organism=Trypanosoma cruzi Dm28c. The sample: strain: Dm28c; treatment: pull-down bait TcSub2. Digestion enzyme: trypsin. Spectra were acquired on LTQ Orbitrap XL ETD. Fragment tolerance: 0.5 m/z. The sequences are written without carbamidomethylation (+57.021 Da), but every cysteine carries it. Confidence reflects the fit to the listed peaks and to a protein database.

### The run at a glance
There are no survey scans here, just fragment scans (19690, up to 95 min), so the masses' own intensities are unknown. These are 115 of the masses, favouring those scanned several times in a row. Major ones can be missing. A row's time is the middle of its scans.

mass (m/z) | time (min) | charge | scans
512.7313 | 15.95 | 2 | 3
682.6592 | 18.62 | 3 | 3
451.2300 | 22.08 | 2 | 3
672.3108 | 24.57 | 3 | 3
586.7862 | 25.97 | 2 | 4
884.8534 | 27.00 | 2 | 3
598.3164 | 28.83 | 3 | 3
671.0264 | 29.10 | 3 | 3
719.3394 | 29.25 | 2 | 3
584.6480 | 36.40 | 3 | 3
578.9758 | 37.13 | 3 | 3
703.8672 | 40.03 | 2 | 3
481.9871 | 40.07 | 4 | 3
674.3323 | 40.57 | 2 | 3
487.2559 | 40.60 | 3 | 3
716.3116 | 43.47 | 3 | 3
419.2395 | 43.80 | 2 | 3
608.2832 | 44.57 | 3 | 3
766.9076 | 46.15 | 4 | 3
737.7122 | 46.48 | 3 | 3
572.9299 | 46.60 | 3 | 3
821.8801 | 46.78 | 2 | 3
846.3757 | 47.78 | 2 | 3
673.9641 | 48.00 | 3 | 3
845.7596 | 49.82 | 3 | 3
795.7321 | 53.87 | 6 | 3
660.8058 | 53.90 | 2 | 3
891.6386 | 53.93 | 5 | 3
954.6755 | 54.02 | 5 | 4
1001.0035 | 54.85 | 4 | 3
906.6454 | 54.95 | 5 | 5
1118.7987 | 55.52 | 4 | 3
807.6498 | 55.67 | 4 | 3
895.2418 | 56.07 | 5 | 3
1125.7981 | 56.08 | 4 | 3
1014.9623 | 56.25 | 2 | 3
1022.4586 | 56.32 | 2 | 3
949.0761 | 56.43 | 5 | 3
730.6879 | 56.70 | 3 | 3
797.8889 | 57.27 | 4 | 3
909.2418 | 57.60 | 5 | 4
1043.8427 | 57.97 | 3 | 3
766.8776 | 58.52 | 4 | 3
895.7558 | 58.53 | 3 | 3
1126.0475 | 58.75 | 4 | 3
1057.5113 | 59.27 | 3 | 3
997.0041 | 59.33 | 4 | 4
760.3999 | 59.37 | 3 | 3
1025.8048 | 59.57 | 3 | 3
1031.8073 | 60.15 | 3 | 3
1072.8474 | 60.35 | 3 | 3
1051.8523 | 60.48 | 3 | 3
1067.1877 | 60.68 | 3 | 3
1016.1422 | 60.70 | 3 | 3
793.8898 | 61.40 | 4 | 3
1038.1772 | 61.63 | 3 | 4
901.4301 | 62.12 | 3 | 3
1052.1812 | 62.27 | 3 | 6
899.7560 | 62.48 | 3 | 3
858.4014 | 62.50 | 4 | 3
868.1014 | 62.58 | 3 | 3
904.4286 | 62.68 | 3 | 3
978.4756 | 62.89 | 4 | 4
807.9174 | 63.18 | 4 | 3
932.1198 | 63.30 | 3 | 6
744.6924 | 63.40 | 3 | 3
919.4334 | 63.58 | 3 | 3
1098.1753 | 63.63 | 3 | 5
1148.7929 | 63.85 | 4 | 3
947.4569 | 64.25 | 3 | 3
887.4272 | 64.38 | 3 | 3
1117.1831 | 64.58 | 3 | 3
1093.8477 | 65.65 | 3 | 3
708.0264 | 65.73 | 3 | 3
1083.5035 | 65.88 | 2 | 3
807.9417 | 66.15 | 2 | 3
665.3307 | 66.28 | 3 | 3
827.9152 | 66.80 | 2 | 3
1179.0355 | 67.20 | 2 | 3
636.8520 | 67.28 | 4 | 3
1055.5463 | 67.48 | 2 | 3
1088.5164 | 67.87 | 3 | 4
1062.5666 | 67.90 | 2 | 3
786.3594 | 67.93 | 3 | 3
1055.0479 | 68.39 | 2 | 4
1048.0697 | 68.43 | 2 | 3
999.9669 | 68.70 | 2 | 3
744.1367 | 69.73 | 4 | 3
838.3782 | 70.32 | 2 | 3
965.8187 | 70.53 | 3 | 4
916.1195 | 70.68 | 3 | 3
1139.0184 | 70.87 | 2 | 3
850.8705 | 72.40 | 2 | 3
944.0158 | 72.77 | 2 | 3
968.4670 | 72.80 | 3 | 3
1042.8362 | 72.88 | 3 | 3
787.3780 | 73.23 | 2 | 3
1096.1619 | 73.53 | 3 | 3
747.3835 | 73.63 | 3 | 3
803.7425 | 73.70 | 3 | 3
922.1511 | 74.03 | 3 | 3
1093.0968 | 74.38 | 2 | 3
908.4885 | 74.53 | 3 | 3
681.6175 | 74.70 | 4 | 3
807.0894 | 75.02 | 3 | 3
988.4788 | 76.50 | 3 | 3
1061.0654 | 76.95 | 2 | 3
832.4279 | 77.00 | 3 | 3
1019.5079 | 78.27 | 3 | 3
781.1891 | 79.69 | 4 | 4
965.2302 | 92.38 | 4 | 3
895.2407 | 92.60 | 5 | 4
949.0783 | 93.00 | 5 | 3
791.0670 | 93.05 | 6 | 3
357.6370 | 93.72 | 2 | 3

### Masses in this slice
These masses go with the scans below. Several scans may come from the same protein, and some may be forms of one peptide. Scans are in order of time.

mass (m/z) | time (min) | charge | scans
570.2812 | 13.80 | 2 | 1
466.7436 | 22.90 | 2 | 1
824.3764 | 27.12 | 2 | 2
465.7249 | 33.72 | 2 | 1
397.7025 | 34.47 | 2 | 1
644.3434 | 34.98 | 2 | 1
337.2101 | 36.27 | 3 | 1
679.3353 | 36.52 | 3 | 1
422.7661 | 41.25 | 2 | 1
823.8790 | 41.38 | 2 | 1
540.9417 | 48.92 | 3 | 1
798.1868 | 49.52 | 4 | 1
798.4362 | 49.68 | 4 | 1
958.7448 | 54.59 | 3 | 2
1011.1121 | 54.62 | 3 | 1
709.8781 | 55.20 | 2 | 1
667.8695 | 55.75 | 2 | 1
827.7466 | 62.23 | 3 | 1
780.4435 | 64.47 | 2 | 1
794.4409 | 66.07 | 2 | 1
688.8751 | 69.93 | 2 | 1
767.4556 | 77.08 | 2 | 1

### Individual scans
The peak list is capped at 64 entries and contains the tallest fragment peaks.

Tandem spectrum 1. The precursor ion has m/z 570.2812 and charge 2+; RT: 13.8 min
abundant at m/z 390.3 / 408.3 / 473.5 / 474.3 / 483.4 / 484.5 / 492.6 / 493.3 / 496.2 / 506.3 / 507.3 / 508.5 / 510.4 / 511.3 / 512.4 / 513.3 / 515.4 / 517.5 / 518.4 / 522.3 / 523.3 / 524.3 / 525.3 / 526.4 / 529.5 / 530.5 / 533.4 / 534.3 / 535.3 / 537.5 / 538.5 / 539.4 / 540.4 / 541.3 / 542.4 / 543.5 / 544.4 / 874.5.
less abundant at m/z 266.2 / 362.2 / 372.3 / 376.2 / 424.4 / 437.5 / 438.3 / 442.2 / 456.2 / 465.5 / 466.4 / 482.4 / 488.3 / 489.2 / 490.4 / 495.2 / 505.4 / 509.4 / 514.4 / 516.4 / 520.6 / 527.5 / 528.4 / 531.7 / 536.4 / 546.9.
Peptide call: HQQQQQSQK
ID confidence: 0.90
Protein: WW domain-containing protein (C4B63_31g100, A0A2V2VAF0)
What each peak is:
362.2 → y_3
490.4 → y_4
874.5 → y_7
266.2 → b_2
522.3 → b_4
376.2 → b_3-H2O
505.4 → b_4-NH3

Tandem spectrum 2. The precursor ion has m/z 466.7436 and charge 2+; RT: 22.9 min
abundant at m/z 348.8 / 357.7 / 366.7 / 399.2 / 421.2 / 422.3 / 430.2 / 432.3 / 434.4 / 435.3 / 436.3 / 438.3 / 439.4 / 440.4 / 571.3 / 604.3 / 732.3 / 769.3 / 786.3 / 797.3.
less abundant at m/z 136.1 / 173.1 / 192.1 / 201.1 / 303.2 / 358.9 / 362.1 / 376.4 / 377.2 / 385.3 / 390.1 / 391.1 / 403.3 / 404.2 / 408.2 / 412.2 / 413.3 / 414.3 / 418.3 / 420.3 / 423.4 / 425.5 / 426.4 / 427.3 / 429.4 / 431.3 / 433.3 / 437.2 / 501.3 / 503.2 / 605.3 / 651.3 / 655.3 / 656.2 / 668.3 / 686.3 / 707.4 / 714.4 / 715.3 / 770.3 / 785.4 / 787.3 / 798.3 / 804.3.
Peptide call: SLQTAEQR
ID confidence: 0.95
Protein: WW domain-containing protein (C4B63_31g100, A0A2V2VAF0)
What each peak is:
303.2 → y_2
432.3 → y_3
503.2 → y_4
604.3 → y_5
732.3 → y_6
366.7 → y_6(2+)
201.1 → b_2
430.2 → b_4
501.3 → b_5
714.4 → y_6-H2O
412.2 → b_4-H2O
173.1 → a_2
605.3 → y_5+i

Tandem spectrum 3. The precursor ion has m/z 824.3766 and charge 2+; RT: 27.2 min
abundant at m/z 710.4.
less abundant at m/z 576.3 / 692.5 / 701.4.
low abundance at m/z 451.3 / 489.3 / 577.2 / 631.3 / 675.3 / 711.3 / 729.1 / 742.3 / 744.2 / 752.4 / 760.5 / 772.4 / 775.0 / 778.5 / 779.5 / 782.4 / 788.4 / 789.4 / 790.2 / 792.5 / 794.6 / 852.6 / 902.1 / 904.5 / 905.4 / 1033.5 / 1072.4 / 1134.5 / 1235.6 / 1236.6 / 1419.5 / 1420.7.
Peptide call: VEPSTTEDNVSGGGGGGK
ID confidence: 0.99
Protein: WW domain-containing protein (C4B63_31g100, A0A2V2VAF0)
What each peak is:
489.3 → y_7
576.3 → y_8
789.4 → y_10
904.5 → y_11
1033.5 → y_12
1134.5 → y_13
1419.5 → y_16
710.4 → y_16(2+)
1072.4 → b_10
701.4 → y_16-H2O(2+)
577.2 → y_8+i
905.4 → y_11+i
1420.7 → y_16+i

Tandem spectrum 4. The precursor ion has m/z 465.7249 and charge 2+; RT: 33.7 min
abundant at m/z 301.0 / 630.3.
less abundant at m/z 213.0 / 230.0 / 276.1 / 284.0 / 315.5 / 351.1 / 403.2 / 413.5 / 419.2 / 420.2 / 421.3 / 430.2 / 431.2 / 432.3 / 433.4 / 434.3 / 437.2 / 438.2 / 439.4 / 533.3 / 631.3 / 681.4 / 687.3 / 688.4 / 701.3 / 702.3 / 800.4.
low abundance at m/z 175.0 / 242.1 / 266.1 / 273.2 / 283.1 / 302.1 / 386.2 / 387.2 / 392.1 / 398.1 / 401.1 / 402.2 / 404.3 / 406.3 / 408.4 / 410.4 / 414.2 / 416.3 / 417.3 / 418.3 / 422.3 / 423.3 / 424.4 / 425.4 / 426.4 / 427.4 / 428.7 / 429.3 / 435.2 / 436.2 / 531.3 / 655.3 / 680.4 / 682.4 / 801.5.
Peptide call: NDAPAWTR
ID confidence: 0.99
Protein: WW domain-containing protein (C4B63_31g100, A0A2V2VAF0)
What each peak is:
175.0 → y_1
276.1 → y_2
533.3 → y_4
630.3 → y_5
315.5 → y_5(2+)
701.3 → y_6
230.0 → b_2
301.0 → b_3
398.1 → b_4
655.3 → b_6
213.0 → b_2-NH3
283.1 → b_3-H2O
284.0 → b_3-NH3
631.3 → y_5+i
702.3 → y_6+i

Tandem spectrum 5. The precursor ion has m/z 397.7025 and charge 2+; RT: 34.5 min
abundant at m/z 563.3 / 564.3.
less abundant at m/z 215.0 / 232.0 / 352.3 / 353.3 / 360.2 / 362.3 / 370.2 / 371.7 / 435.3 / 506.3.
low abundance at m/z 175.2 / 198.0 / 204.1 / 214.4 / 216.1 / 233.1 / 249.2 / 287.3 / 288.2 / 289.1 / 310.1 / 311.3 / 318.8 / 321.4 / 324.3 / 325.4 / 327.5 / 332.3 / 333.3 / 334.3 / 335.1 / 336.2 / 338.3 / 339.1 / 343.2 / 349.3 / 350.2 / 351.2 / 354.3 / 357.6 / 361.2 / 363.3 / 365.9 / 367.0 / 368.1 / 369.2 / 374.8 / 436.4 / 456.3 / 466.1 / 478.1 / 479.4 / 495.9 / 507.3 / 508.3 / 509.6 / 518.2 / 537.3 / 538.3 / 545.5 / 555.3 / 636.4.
Peptide call: ACGAFLR
ID confidence: 0.99
Protein: WW domain-containing protein (C4B63_31g100, A0A2V2VAF0)
What each peak is:
175.2 → y_1
288.2 → y_2
435.3 → y_3
506.3 → y_4
563.3 → y_5
362.3 → y_6(2+)
232.0 → b_2
360.2 → b_4
215.0 → b_2-NH3
204.1 → a_2
436.4 → y_3+i
564.3 → y_5+i

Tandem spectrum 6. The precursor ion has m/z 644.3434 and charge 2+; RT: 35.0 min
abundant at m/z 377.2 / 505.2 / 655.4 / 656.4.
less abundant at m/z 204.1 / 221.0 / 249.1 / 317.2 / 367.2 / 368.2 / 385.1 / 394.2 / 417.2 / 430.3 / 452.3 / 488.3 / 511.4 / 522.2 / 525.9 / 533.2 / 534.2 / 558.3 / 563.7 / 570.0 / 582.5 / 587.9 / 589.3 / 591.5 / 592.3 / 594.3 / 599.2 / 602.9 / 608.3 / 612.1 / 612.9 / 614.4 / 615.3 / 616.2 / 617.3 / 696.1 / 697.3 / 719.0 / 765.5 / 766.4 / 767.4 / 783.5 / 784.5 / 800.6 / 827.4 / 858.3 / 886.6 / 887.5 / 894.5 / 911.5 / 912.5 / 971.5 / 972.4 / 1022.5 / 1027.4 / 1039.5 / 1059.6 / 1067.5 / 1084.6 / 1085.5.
Peptide call: [Gln->pyro-Glu]-QHQQQPQLLGK
ID confidence: 0.99
Protein: WW domain-containing protein (C4B63_31g100, A0A2V2VAF0)
What each peak is:
204.1 → y_2
317.2 → y_3
430.3 → y_4
558.3 → y_5
655.4 → y_6
783.5 → y_7
911.5 → y_8
1039.5 → y_9
249.1 → b_2
377.2 → b_3
505.2 → b_4
858.3 → b_7
971.5 → b_8
1084.6 → b_9
765.5 → y_7-H2O
766.4 → y_7-NH3
894.5 → y_8-NH3
1022.5 → y_9-NH3
488.3 → b_4-NH3
616.2 → b_5-NH3
1067.5 → b_9-NH3
221.0 → a_2
617.3 → b_5-NH3+i
656.4 → y_6+i
767.4 → y_7-NH3+i
784.5 → y_7+i
912.5 → y_8+i
972.4 → b_8+i
1085.5 → b_9+i

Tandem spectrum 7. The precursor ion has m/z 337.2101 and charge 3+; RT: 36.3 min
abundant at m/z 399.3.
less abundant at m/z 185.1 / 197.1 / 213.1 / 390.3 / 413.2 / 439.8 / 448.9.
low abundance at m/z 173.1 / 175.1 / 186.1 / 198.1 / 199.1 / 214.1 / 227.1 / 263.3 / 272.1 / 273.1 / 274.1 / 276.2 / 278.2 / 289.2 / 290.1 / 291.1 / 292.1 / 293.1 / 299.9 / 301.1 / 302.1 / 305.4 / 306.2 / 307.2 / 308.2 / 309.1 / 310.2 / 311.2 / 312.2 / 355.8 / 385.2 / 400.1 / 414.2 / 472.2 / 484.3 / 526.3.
Peptide call: IVSALLTHR
ID confidence: 0.99
Protein: WW domain-containing protein (C4B63_31g100, A0A2V2VAF0)
What each peak is:
312.2 → y_2
413.2 → y_3
526.3 → y_4
399.3 → y_7(2+)
448.9 → y_8(2+)
213.1 → b_2
185.1 → a_2
272.1 → a_3
414.2 → y_3+i

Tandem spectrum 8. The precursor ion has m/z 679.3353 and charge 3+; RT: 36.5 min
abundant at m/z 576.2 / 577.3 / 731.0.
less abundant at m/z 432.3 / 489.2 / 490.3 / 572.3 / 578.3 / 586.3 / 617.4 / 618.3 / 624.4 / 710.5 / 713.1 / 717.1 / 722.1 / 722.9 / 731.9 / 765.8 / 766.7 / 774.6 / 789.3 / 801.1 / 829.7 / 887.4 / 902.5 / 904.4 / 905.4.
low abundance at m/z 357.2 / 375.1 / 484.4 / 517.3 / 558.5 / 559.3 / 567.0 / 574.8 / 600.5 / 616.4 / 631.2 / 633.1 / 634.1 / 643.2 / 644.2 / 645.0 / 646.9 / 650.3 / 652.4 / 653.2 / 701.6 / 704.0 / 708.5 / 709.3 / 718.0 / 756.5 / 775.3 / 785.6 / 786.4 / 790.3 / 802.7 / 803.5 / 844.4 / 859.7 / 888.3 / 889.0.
Relative to scan 3, this peptide measures about 388.25 Da heavier. The peaks in common include that scan's y_7, y_8, y_10, y_11 and y_16(2+).
Peptide call: FLKVEPSTTEDNVSGGGGGGK
ID confidence: 0.99
Protein: WW domain-containing protein (C4B63_31g100, A0A2V2VAF0)
What each peak is:
375.1 → y_5
432.3 → y_6
489.2 → y_7
576.2 → y_8
789.3 → y_10
904.4 → y_11
710.5 → y_16(2+)
617.4 → b_5
902.5 → b_8
731.0 → b_13(2+)
774.6 → b_14(2+) or y_17(2+)
490.3 → y_7+i
577.3 → y_8+i
790.3 → y_10+i
905.4 → y_11+i

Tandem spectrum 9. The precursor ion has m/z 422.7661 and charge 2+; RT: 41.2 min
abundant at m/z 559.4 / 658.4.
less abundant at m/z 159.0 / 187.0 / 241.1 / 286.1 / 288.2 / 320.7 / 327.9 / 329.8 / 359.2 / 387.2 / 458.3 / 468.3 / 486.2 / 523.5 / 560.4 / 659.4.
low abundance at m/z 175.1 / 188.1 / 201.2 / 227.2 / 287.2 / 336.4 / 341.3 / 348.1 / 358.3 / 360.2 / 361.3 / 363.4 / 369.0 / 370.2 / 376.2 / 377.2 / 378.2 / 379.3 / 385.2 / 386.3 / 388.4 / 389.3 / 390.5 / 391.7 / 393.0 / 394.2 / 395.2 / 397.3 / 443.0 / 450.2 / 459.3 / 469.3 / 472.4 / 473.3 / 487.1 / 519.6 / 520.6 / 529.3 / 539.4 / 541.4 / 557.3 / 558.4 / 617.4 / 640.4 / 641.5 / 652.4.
Peptide call: SVVTVALR
ID confidence: 0.99
Protein: WW domain-containing protein (C4B63_31g100, A0A2V2VAF0)
What each peak is:
288.2 → y_2
359.2 → y_3
458.3 → y_4
559.4 → y_5
658.4 → y_6
329.8 → y_6(2+)
187.0 → b_2
286.1 → b_3
387.2 → b_4
486.2 → b_5
557.3 → b_6
640.4 → y_6-H2O
320.7 → y_6-H2O(2+)
468.3 → b_5-H2O
159.0 → a_2
529.3 → a_6
360.2 → y_3+i
388.4 → b_4+i
459.3 → y_4+i
469.3 → b_5-H2O+i
487.1 → b_5+i
560.4 → y_5+i
641.5 → y_6-H2O+i
659.4 → y_6+i

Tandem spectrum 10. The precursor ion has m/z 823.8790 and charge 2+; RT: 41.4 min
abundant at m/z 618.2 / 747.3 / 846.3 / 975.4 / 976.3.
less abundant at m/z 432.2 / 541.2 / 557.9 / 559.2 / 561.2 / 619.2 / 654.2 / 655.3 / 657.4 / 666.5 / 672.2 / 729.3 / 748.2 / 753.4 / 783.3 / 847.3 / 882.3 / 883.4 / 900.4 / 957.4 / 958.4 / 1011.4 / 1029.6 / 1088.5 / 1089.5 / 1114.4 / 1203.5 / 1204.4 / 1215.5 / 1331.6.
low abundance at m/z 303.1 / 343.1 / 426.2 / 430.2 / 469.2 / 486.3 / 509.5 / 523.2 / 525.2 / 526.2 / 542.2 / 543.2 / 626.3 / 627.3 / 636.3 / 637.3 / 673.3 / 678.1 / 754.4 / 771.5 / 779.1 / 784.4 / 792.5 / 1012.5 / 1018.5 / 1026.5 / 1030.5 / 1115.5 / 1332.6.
Peptide call: ESVQDIEVEGEEQR
ID confidence: 0.99
Protein: WW domain-containing protein (C4B63_31g100, A0A2V2VAF0)
What each peak is:
303.1 → y_2
432.2 → y_3
561.2 → y_4
618.2 → y_5
747.3 → y_6
846.3 → y_7
975.4 → y_8
1088.5 → y_9
1203.5 → y_10
1331.6 → y_11
559.2 → b_5
672.2 → b_6
900.4 → b_8
1029.6 → b_9
1215.5 → b_11
543.2 → y_4-H2O
729.3 → y_6-H2O
957.4 → y_8-H2O
426.2 → b_4-H2O
541.2 → b_5-H2O
654.2 → b_6-H2O
783.3 → b_7-H2O
882.3 → b_8-H2O
1011.4 → b_9-H2O
619.2 → y_5+i
673.3 → b_6+i
748.2 → y_6+i
847.3 → y_7+i
976.3 → y_8+i
1030.5 → b_9+i
1089.5 → y_9+i
1204.4 → y_10+i
1332.6 → y_11+i

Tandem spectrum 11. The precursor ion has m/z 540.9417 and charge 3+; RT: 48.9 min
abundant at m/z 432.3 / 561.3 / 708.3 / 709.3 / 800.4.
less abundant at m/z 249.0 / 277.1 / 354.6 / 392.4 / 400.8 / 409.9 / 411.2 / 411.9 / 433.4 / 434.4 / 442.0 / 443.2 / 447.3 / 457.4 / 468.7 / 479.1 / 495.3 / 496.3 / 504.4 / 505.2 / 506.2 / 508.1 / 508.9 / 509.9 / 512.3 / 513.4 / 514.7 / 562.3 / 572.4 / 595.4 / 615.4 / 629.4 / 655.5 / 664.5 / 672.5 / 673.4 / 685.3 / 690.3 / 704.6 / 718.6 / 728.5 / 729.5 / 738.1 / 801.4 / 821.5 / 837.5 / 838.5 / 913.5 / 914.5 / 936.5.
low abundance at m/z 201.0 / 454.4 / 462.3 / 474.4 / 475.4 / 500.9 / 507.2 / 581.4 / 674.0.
Peptide call: NAKEEIDIFEGVEK
ID confidence: 0.99
Protein: WW domain-containing protein (C4B63_31g100, A0A2V2VAF0)
What each peak is:
432.3 → y_4
561.3 → y_5
708.3 → y_6
821.5 → y_7
411.2 → y_7(2+)
936.5 → y_8
468.7 → y_8(2+)
718.6 → y_12(2+)
443.2 → b_4
572.4 → b_5
685.3 → b_6
800.4 → b_7
400.8 → b_7(2+)
913.5 → b_8
457.4 → b_8(2+)
595.4 → b_10(2+)
738.1 → b_13(2+)
664.5 → b_12-H2O(2+)
433.4 → y_4+i
562.3 → y_5+i
709.3 → y_6+i
801.4 → b_7+i
914.5 → b_8+i

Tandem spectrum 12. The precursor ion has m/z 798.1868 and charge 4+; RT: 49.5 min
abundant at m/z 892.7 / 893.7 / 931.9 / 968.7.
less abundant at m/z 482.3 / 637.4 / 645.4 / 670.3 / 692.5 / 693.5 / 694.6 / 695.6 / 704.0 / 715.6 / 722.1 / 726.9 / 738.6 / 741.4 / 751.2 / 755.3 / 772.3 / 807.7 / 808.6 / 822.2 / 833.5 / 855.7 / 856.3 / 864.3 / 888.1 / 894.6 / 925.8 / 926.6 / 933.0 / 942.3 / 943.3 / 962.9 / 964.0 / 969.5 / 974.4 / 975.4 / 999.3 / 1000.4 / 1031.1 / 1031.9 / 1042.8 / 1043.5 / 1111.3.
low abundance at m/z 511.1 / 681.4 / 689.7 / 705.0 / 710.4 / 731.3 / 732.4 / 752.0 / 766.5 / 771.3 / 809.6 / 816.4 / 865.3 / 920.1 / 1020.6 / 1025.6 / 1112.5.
Peptide call: VGIQNNTNQHSNVGILARPPTTNAPLPIPR
ID confidence: 0.50
Alternatives: VGIQNNTNQHSNVGILARPPTTNAPLPLPR (prob. 0.50)
Leucine and isoleucine cannot be told apart here.
Protein: WW domain-containing protein (C4B63_31g100, A0A2V2VAF0)
What each peak is, taking the likeliest candidate:
482.3 → y_4
692.5 → y_6
751.2 → y_14(2+)
807.7 → y_15(2+)
864.3 → y_16(2+)
892.7 → y_17(2+)
942.3 → y_18(2+)
999.3 → y_19(2+)
1042.8 → y_20(2+)
1111.3 → y_21(2+)
741.4 → y_21(3+)
931.9 → y_26(3+)
974.4 → y_27(3+)
1031.1 → y_29(3+)
704.0 → b_13(2+)
693.5 → y_6+i

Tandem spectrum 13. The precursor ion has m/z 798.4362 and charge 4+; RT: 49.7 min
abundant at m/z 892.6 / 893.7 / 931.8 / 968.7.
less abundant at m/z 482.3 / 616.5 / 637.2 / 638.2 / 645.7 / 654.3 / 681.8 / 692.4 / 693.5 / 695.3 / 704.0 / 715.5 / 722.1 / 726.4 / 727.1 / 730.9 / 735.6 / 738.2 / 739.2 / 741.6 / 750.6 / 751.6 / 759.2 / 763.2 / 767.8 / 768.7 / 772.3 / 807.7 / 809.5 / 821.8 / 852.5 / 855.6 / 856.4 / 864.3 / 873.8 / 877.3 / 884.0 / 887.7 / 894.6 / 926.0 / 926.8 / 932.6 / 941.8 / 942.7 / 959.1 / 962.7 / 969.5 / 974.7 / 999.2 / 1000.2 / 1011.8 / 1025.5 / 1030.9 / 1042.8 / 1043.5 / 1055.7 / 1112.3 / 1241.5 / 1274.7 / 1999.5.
Peptide call: VGIQNNTNQHSNVGILARPPTTNAPLPIPR at M+1
ID confidence: 0.50
Alternatives: VGIQNNTNQHSNVGILARPPTTNAPLPLPR at M+1 (prob. 0.50)
Leucine and isoleucine cannot be told apart here.
Protein: WW domain-containing protein (C4B63_31g100, A0A2V2VAF0)
What each peak is, taking the likeliest candidate:
482.3 → y_4
692.4 → y_6
715.5 → y_13(2+)
807.7 → y_15(2+)
864.3 → y_16(2+)
892.6 → y_17(2+)
1042.8 → y_20(2+)
821.8 → y_23(3+)
931.8 → y_26(3+)
1030.9 → y_29(3+)
969.5 → b_9
654.3 → b_12(2+)
704.0 → b_13(2+)
959.1 → b_18(2+)
738.2 → b_21(3+)
693.5 → y_6+i

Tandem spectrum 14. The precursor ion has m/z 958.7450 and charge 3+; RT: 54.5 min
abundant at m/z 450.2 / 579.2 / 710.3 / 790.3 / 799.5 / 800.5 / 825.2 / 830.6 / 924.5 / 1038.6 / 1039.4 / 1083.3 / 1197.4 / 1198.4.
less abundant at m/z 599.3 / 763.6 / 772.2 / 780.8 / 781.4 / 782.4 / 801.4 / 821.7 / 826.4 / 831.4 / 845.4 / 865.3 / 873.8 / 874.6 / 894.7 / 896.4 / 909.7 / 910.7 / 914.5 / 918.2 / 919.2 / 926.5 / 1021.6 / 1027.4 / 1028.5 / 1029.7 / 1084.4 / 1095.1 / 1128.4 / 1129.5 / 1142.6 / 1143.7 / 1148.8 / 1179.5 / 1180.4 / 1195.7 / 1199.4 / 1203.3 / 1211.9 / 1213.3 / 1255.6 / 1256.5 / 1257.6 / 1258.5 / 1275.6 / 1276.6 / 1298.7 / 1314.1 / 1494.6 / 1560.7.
Peptide call: LVDEDNINNTFSDTVNEEDMESTSR
ID confidence: 0.90
Protein: WW domain-containing protein (C4B63_31g100, A0A2V2VAF0)
What each peak is:
450.2 → y_4
579.2 → y_5
710.3 → y_6
825.2 → y_7
1083.3 → y_9
1197.4 → y_10
599.3 → y_10(2+)
800.5 → y_14(2+)
873.8 → y_15(2+)
924.5 → y_16(2+)
1038.6 → y_18(2+)
1095.1 → y_19(2+)
799.5 → b_7
1027.4 → b_9
1128.4 → b_10
1275.6 → b_11
790.3 → b_14(2+)
1213.3 → b_21(2+)
1256.5 → b_22(2+)
1180.4 → y_10-NH3
1494.6 → y_13-H2O
1560.7 → b_14-H2O
780.8 → b_14-H2O(2+)
830.6 → b_15-H2O(2+)
896.4 → b_16(2+) or b_8-NH3
826.4 → y_7+i
1028.5 → b_9+i
1084.4 → y_9+i
1129.5 → b_10+i
1198.4 → y_10+i
1276.6 → b_11+i

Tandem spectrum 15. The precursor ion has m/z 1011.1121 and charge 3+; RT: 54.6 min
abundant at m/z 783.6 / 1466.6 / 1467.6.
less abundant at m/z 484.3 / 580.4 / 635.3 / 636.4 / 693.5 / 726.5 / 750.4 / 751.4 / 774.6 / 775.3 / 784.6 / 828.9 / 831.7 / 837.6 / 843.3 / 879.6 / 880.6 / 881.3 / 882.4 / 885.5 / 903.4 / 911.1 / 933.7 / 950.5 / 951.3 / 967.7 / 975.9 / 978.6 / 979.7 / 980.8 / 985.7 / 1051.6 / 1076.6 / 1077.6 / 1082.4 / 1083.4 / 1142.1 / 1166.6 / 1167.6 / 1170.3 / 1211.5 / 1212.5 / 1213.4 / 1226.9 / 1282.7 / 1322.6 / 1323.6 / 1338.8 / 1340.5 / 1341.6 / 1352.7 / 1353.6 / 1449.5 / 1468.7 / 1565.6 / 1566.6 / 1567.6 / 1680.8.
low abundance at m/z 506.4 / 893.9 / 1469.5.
Peptide call: SHLLEIGEATDWNPQEESNMDEETTR
ID confidence: 0.99
Protein: WW domain-containing protein (C4B63_31g100, A0A2V2VAF0)
What each peak is:
506.4 → y_4
635.3 → y_5
881.3 → y_7
1082.4 → y_9
1211.5 → y_10
1340.5 → y_11
1565.6 → y_13
783.6 → y_13(2+)
1170.3 → y_20(2+)
580.4 → b_5
693.5 → b_6
879.6 → b_8
950.5 → b_9
1051.6 → b_10
1166.6 → b_11
1352.7 → b_12
1466.6 → b_13
911.1 → b_16(2+)
1322.6 → y_11-H2O
750.4 → b_7 or y_6
636.4 → y_5+i
880.6 → b_8+i
1083.4 → y_9+i
1167.6 → b_11+i
1323.6 → y_11-H2O+i
1341.6 → y_11+i
1353.6 → b_12+i
1467.6 → b_13+i
1566.6 → y_13+i

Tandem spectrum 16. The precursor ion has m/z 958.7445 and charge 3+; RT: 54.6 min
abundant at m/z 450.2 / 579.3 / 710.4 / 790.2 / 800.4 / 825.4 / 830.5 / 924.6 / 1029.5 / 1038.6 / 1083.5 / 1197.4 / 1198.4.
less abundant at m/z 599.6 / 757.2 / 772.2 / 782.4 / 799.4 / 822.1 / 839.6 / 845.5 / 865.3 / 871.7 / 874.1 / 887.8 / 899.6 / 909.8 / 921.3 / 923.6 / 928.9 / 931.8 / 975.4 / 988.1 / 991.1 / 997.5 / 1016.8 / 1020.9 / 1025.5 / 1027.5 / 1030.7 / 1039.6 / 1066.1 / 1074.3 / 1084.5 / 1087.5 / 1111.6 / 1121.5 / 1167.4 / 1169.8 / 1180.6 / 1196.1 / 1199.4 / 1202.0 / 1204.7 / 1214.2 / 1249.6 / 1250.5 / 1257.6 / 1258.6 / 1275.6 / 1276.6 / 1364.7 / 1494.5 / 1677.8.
The same precursor as scan 14 and at about the same time. Recurring here: scan 14's y_6, y_7, y_9, y_10, y_14(2+), y_15(2+), y_16(2+) and y_18(2+).
Peptide call: LVDEDNINNTFSDTVNEEDMESTSR
ID confidence: 0.90
Protein: WW domain-containing protein (C4B63_31g100, A0A2V2VAF0)
What each peak is:
450.2 → y_4
579.3 → y_5
710.4 → y_6
825.4 → y_7
1083.5 → y_9
1197.4 → y_10
757.2 → y_13(2+)
800.4 → y_14(2+)
874.1 → y_15(2+)
924.6 → y_16(2+)
1038.6 → y_18(2+)
799.4 → b_7
1027.5 → b_9
1275.6 → b_11
790.2 → b_14(2+)
1677.8 → b_15
839.6 → b_15(2+)
1025.5 → b_18(2+)
1029.5 → y_18-H2O(2+)
782.4 → b_7-NH3
1111.6 → b_10-NH3
1257.6 → b_11-H2O
1258.6 → b_11-NH3
830.5 → b_15-H2O(2+)
1084.5 → y_9+i
1198.4 → y_10+i
1276.6 → b_11+i

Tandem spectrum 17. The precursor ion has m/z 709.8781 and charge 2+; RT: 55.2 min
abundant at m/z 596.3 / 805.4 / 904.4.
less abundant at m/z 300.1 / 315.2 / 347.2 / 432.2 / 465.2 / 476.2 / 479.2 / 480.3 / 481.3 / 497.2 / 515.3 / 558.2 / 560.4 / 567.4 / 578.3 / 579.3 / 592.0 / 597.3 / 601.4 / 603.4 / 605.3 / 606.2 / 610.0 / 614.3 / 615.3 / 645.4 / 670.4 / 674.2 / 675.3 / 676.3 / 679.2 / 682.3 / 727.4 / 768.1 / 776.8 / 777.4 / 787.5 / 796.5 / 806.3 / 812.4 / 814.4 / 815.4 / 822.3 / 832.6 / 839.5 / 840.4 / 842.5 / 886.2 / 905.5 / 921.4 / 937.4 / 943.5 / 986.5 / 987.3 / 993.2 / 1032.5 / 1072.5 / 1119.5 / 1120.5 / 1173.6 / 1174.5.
Peptide call: SLVSQVLSEETAR
ID confidence: 0.99
Protein: WW domain-containing protein (C4B63_31g100, A0A2V2VAF0)
What each peak is:
347.2 → y_3
476.2 → y_4
605.3 → y_5
805.4 → y_7
904.4 → y_8
1032.5 → y_9
1119.5 → y_10
560.4 → y_10(2+)
610.0 → y_11(2+)
300.1 → b_3
515.3 → b_5
614.3 → b_6
727.4 → b_7
814.4 → b_8
943.5 → b_9
1072.5 → b_10
1173.6 → b_11
674.2 → y_6-H2O
497.2 → b_5-H2O
596.3 → b_6-H2O
796.5 → b_8-H2O
606.2 → y_5+i
615.3 → b_6+i
806.3 → y_7+i
815.4 → b_8+i
905.5 → y_8+i
1120.5 → y_10+i

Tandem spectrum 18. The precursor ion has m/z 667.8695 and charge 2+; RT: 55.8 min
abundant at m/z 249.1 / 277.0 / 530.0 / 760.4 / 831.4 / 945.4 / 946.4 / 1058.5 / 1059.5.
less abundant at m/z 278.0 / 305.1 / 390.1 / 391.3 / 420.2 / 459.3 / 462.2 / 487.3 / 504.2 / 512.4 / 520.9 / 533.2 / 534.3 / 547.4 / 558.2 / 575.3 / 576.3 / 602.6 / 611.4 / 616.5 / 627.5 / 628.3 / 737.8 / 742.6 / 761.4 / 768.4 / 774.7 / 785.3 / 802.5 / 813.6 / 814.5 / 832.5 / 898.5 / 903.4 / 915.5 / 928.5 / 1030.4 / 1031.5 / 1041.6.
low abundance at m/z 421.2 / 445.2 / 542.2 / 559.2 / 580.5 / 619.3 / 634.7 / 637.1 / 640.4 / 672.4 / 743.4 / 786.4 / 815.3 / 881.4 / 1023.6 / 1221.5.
Peptide call: LYLNANLLDGTK
ID confidence: 0.99
Protein: WW domain-containing protein (C4B63_31g100, A0A2V2VAF0)
What each peak is:
305.1 → y_3
420.2 → y_4
533.2 → y_5
760.4 → y_7
831.4 → y_8
945.4 → y_9
1058.5 → y_10
530.0 → y_10(2+)
611.4 → y_11(2+)
277.0 → b_2
390.1 → b_3
504.2 → b_4
575.3 → b_5
802.5 → b_7
915.5 → b_8
1030.4 → b_9
628.3 → y_6-H2O
928.5 → y_9-NH3
520.9 → y_10-H2O(2+)
487.3 → b_4-NH3
558.2 → b_5-NH3
672.4 → b_6-NH3
785.3 → b_7-NH3
898.5 → b_8-NH3
249.1 → a_2
421.2 → y_4+i
534.3 → y_5+i
559.2 → b_5-NH3+i
576.3 → b_5+i
761.4 → y_7+i
786.4 → b_7-NH3+i
832.5 → y_8+i
946.4 → y_9+i
1059.5 → y_10+i

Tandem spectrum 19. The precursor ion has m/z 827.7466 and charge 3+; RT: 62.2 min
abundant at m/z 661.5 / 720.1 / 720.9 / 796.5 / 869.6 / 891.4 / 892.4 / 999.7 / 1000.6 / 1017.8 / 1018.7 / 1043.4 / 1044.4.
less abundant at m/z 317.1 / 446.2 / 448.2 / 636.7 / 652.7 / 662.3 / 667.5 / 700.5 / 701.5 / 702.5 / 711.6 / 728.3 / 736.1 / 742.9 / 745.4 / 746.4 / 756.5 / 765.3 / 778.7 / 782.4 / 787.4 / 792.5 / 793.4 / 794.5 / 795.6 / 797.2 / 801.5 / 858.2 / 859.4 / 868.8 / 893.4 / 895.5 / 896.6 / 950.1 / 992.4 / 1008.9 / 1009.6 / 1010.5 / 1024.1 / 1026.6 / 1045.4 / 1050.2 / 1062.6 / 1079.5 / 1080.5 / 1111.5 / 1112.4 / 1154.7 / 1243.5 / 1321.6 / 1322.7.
Peptide call: MNAMPSILGQPVYSTPYNSVGVR
ID confidence: 0.90
Protein: WW domain-containing protein (C4B63_31g100, A0A2V2VAF0)
What each peak is:
891.4 → y_8
446.2 → y_8(2+)
992.4 → y_9
1079.5 → y_10
720.1 → y_13(2+)
1017.8 → y_19(2+)
317.1 → b_3
448.2 → b_4
858.2 → b_8
1043.4 → b_10
1062.6 → y_10-NH3
728.3 → b_7-NH3
745.4 → b_7 or b_14(2+)
1026.6 → b_19(2+) or b_10-NH3
892.4 → y_8+i
1044.4 → b_10+i

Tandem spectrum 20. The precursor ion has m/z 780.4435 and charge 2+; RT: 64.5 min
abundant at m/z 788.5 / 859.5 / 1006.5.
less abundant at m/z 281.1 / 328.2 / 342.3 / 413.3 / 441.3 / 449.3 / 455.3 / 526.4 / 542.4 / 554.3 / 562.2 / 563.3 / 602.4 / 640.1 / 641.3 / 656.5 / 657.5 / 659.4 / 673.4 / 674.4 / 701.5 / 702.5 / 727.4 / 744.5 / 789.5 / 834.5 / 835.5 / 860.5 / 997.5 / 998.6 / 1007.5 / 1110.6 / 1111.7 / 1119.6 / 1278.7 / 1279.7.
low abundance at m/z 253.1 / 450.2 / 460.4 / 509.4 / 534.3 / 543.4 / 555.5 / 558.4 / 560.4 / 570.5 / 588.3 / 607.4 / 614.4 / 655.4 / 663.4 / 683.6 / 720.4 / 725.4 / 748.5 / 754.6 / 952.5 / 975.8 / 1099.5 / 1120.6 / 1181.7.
Peptide call: LVDLLFAPQSSLTR
ID confidence: 0.99
Protein: WW domain-containing protein (C4B63_31g100, A0A2V2VAF0)
What each peak is:
563.3 → y_5
788.5 → y_7
859.5 → y_8
1006.5 → y_9
1119.6 → y_10
560.4 → y_10(2+)
328.2 → b_3
441.3 → b_4
554.3 → b_5
701.5 → b_6
997.5 → b_9
683.6 → b_6-H2O
754.6 → b_7-H2O
413.3 → a_4
526.4 → a_5
673.4 → a_6
744.5 → a_7
555.5 → b_5+i
702.5 → b_6+i
789.5 → y_7+i
860.5 → y_8+i
998.6 → b_9+i
1007.5 → y_9+i
1120.6 → y_10+i

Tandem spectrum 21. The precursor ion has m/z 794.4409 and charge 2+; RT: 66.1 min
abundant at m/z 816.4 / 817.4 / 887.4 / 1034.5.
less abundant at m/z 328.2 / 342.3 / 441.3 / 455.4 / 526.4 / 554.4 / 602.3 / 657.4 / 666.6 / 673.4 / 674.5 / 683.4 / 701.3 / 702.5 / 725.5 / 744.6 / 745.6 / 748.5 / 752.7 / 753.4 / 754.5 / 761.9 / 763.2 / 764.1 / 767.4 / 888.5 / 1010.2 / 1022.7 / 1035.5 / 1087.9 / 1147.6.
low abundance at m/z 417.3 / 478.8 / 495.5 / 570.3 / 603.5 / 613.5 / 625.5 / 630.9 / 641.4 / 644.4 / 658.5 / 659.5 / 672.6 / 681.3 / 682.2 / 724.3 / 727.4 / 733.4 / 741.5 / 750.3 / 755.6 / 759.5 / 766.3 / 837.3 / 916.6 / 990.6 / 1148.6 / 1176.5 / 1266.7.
Peptide call: LVDLLFAPQSSLT[Formyl]R
ID confidence: 0.30
Protein: WW domain-containing protein (C4B63_31g100, A0A2V2VAF0), if the peptide is right
What each peak is:
417.3 → y_3
816.4 → y_7
887.4 → y_8
1034.5 → y_9
1147.6 → y_10
630.9 → y_11(2+)
328.2 → b_3
441.3 → b_4
554.4 → b_5
683.4 → b_6-H2O
754.5 → b_7-H2O
1266.7 → b_12-H2O
526.4 → a_5
673.4 → a_6
701.3 → b_6 or y_6-H2O
755.6 → b_7-H2O+i
817.4 → y_7+i
888.5 → y_8+i
1035.5 → y_9+i
1148.6 → y_10+i

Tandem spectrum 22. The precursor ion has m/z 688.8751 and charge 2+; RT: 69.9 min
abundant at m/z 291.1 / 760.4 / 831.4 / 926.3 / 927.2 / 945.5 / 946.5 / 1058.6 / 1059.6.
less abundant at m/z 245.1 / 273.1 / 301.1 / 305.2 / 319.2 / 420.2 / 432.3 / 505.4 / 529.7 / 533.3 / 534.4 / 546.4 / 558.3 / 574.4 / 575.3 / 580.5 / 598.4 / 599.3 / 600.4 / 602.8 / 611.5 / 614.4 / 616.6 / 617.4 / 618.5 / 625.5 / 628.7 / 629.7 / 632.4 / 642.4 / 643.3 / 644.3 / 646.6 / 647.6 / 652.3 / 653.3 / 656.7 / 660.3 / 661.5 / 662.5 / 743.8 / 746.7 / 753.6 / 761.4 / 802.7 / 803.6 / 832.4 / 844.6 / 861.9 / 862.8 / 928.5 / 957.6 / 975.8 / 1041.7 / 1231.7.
Relative to scan 18, the neutral mass is about 42.01 Da heavier. Recurring here: that scan's y_3, y_4, y_5, y_7, y_8, y_9, y_10 and y_11(2+). Shifted by that mass: that scan's b_2 to 319.2, b_3 to 432.3, b_4 to 546.4, b_5 to 617.4, b_7 to 844.6.
Peptide call: [Acetyl]-LYLNANLLDGTK
ID confidence: 0.65
Protein: WW domain-containing protein (C4B63_31g100, A0A2V2VAF0), if the peptide is right
What each peak is:
305.2 → y_3
420.2 → y_4
533.3 → y_5
760.4 → y_7
831.4 → y_8
945.5 → y_9
1058.6 → y_10
611.5 → y_11(2+)
319.2 → b_2
432.3 → b_3
546.4 → b_4
617.4 → b_5
844.6 → b_7
957.6 → b_8
928.5 → y_9-NH3
1041.7 → y_10-NH3
301.1 → b_2-H2O
599.3 → b_5-H2O
291.1 → a_2
534.4 → y_5+i
618.5 → b_5+i
761.4 → y_7+i
832.4 → y_8+i
946.5 → y_9+i
1059.6 → y_10+i

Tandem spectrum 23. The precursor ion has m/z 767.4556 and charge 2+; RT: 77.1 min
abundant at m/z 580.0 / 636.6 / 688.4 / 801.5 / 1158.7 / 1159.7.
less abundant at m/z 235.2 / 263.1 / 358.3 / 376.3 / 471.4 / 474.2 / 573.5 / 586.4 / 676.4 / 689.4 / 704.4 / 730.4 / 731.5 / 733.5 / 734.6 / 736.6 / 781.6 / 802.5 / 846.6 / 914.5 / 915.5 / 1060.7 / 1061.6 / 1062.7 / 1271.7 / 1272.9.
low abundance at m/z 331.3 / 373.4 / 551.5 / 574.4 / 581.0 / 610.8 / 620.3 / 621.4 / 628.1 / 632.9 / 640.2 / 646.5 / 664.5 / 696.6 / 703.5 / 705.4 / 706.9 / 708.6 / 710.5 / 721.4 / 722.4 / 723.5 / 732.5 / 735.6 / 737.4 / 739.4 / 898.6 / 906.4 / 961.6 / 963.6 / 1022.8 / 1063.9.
Peptide call: YVLPFLLDVTVVR
ID confidence: 0.99
Protein: WW domain-containing protein (C4B63_31g100, A0A2V2VAF0)
What each peak is:
373.4 → y_3
474.2 → y_4
573.5 → y_5
688.4 → y_6
801.5 → y_7
914.5 → y_8
1061.6 → y_9
1158.7 → y_10
580.0 → y_10(2+)
1271.7 → y_11
636.6 → y_11(2+)
263.1 → b_2
376.3 → b_3
620.3 → b_5
733.5 → b_6
846.6 → b_7
961.6 → b_8
1060.7 → b_9
358.3 → b_3-H2O
235.2 → a_2
574.4 → y_5+i
689.4 → y_6+i
734.6 → b_6+i
802.5 → y_7+i
915.5 → y_8+i
1062.7 → y_9+i
1159.7 → y_10+i
1272.9 → y_11+i

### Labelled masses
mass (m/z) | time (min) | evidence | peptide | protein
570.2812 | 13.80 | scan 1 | HQQQQQSQK | WW domain-containing protein (A0A2V2VAF0)
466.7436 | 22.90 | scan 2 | SLQTAEQR | WW domain-containing protein (A0A2V2VAF0)
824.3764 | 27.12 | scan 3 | VEPSTTEDNVSGGGGGGK | WW domain-containing protein (A0A2V2VAF0)
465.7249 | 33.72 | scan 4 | NDAPAWTR | WW domain-containing protein (A0A2V2VAF0)
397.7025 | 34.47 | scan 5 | ACGAFLR | WW domain-containing protein (A0A2V2VAF0)
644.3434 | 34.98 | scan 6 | [Gln->pyro-Glu]-QHQQQPQLLGK | WW domain-containing protein (A0A2V2VAF0)
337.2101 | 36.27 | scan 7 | IVSALLTHR | WW domain-containing protein (A0A2V2VAF0)
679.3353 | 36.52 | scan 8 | FLKVEPSTTEDNVSGGGGGGK | WW domain-containing protein (A0A2V2VAF0)
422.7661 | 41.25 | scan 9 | SVVTVALR | WW domain-containing protein (A0A2V2VAF0)
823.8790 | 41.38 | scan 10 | ESVQDIEVEGEEQR | WW domain-containing protein (A0A2V2VAF0)
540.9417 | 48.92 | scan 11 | NAKEEIDIFEGVEK | WW domain-containing protein (A0A2V2VAF0)
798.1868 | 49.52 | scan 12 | VGIQNNTNQHSNVGILARPPTTNAPLPIPR (I or L uncertain) | WW domain-containing protein (A0A2V2VAF0)
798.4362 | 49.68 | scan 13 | VGIQNNTNQHSNVGILARPPTTNAPLPIPR at M+1 (I or L uncertain) | WW domain-containing protein (A0A2V2VAF0)
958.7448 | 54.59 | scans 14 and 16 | LVDEDNINNTFSDTVNEEDMESTSR | WW domain-containing protein (A0A2V2VAF0)
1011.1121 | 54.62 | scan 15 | SHLLEIGEATDWNPQEESNMDEETTR | WW domain-containing protein (A0A2V2VAF0)
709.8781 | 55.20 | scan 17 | SLVSQVLSEETAR | WW domain-containing protein (A0A2V2VAF0)
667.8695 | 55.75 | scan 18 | LYLNANLLDGTK | WW domain-containing protein (A0A2V2VAF0)
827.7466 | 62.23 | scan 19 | MNAMPSILGQPVYSTPYNSVGVR | WW domain-containing protein (A0A2V2VAF0)
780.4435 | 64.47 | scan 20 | LVDLLFAPQSSLTR | WW domain-containing protein (A0A2V2VAF0)
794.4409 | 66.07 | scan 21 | LVDLLFAPQSSLT[Formyl]R (only a guess) | WW domain-containing protein (A0A2V2VAF0), if the peptide is right
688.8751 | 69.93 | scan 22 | [Acetyl]-LYLNANLLDGTK (uncertain) | WW domain-containing protein (A0A2V2VAF0), if the peptide is right
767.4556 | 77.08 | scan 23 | YVLPFLLDVTVVR | WW domain-containing protein (A0A2V2VAF0)

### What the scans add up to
- Scans 1, 2, 3, 4, 5, 6, 7, 8, 9, 10, 11, 12, 13, 14, 15, 16, 17, 18, 19, 20 and 23: 19 peptides of WW domain-containing protein (C4B63_31g100, A0A2V2VAF0). These scans cover residues 427-448, 476-484, 553-563, 592-616, 685-737, 851-885, 924-944, 1048-1069, 1095-1120, 1133-1152 and 1158-1178 of its 1666 residues. Scans 21 and 22 may belong here too.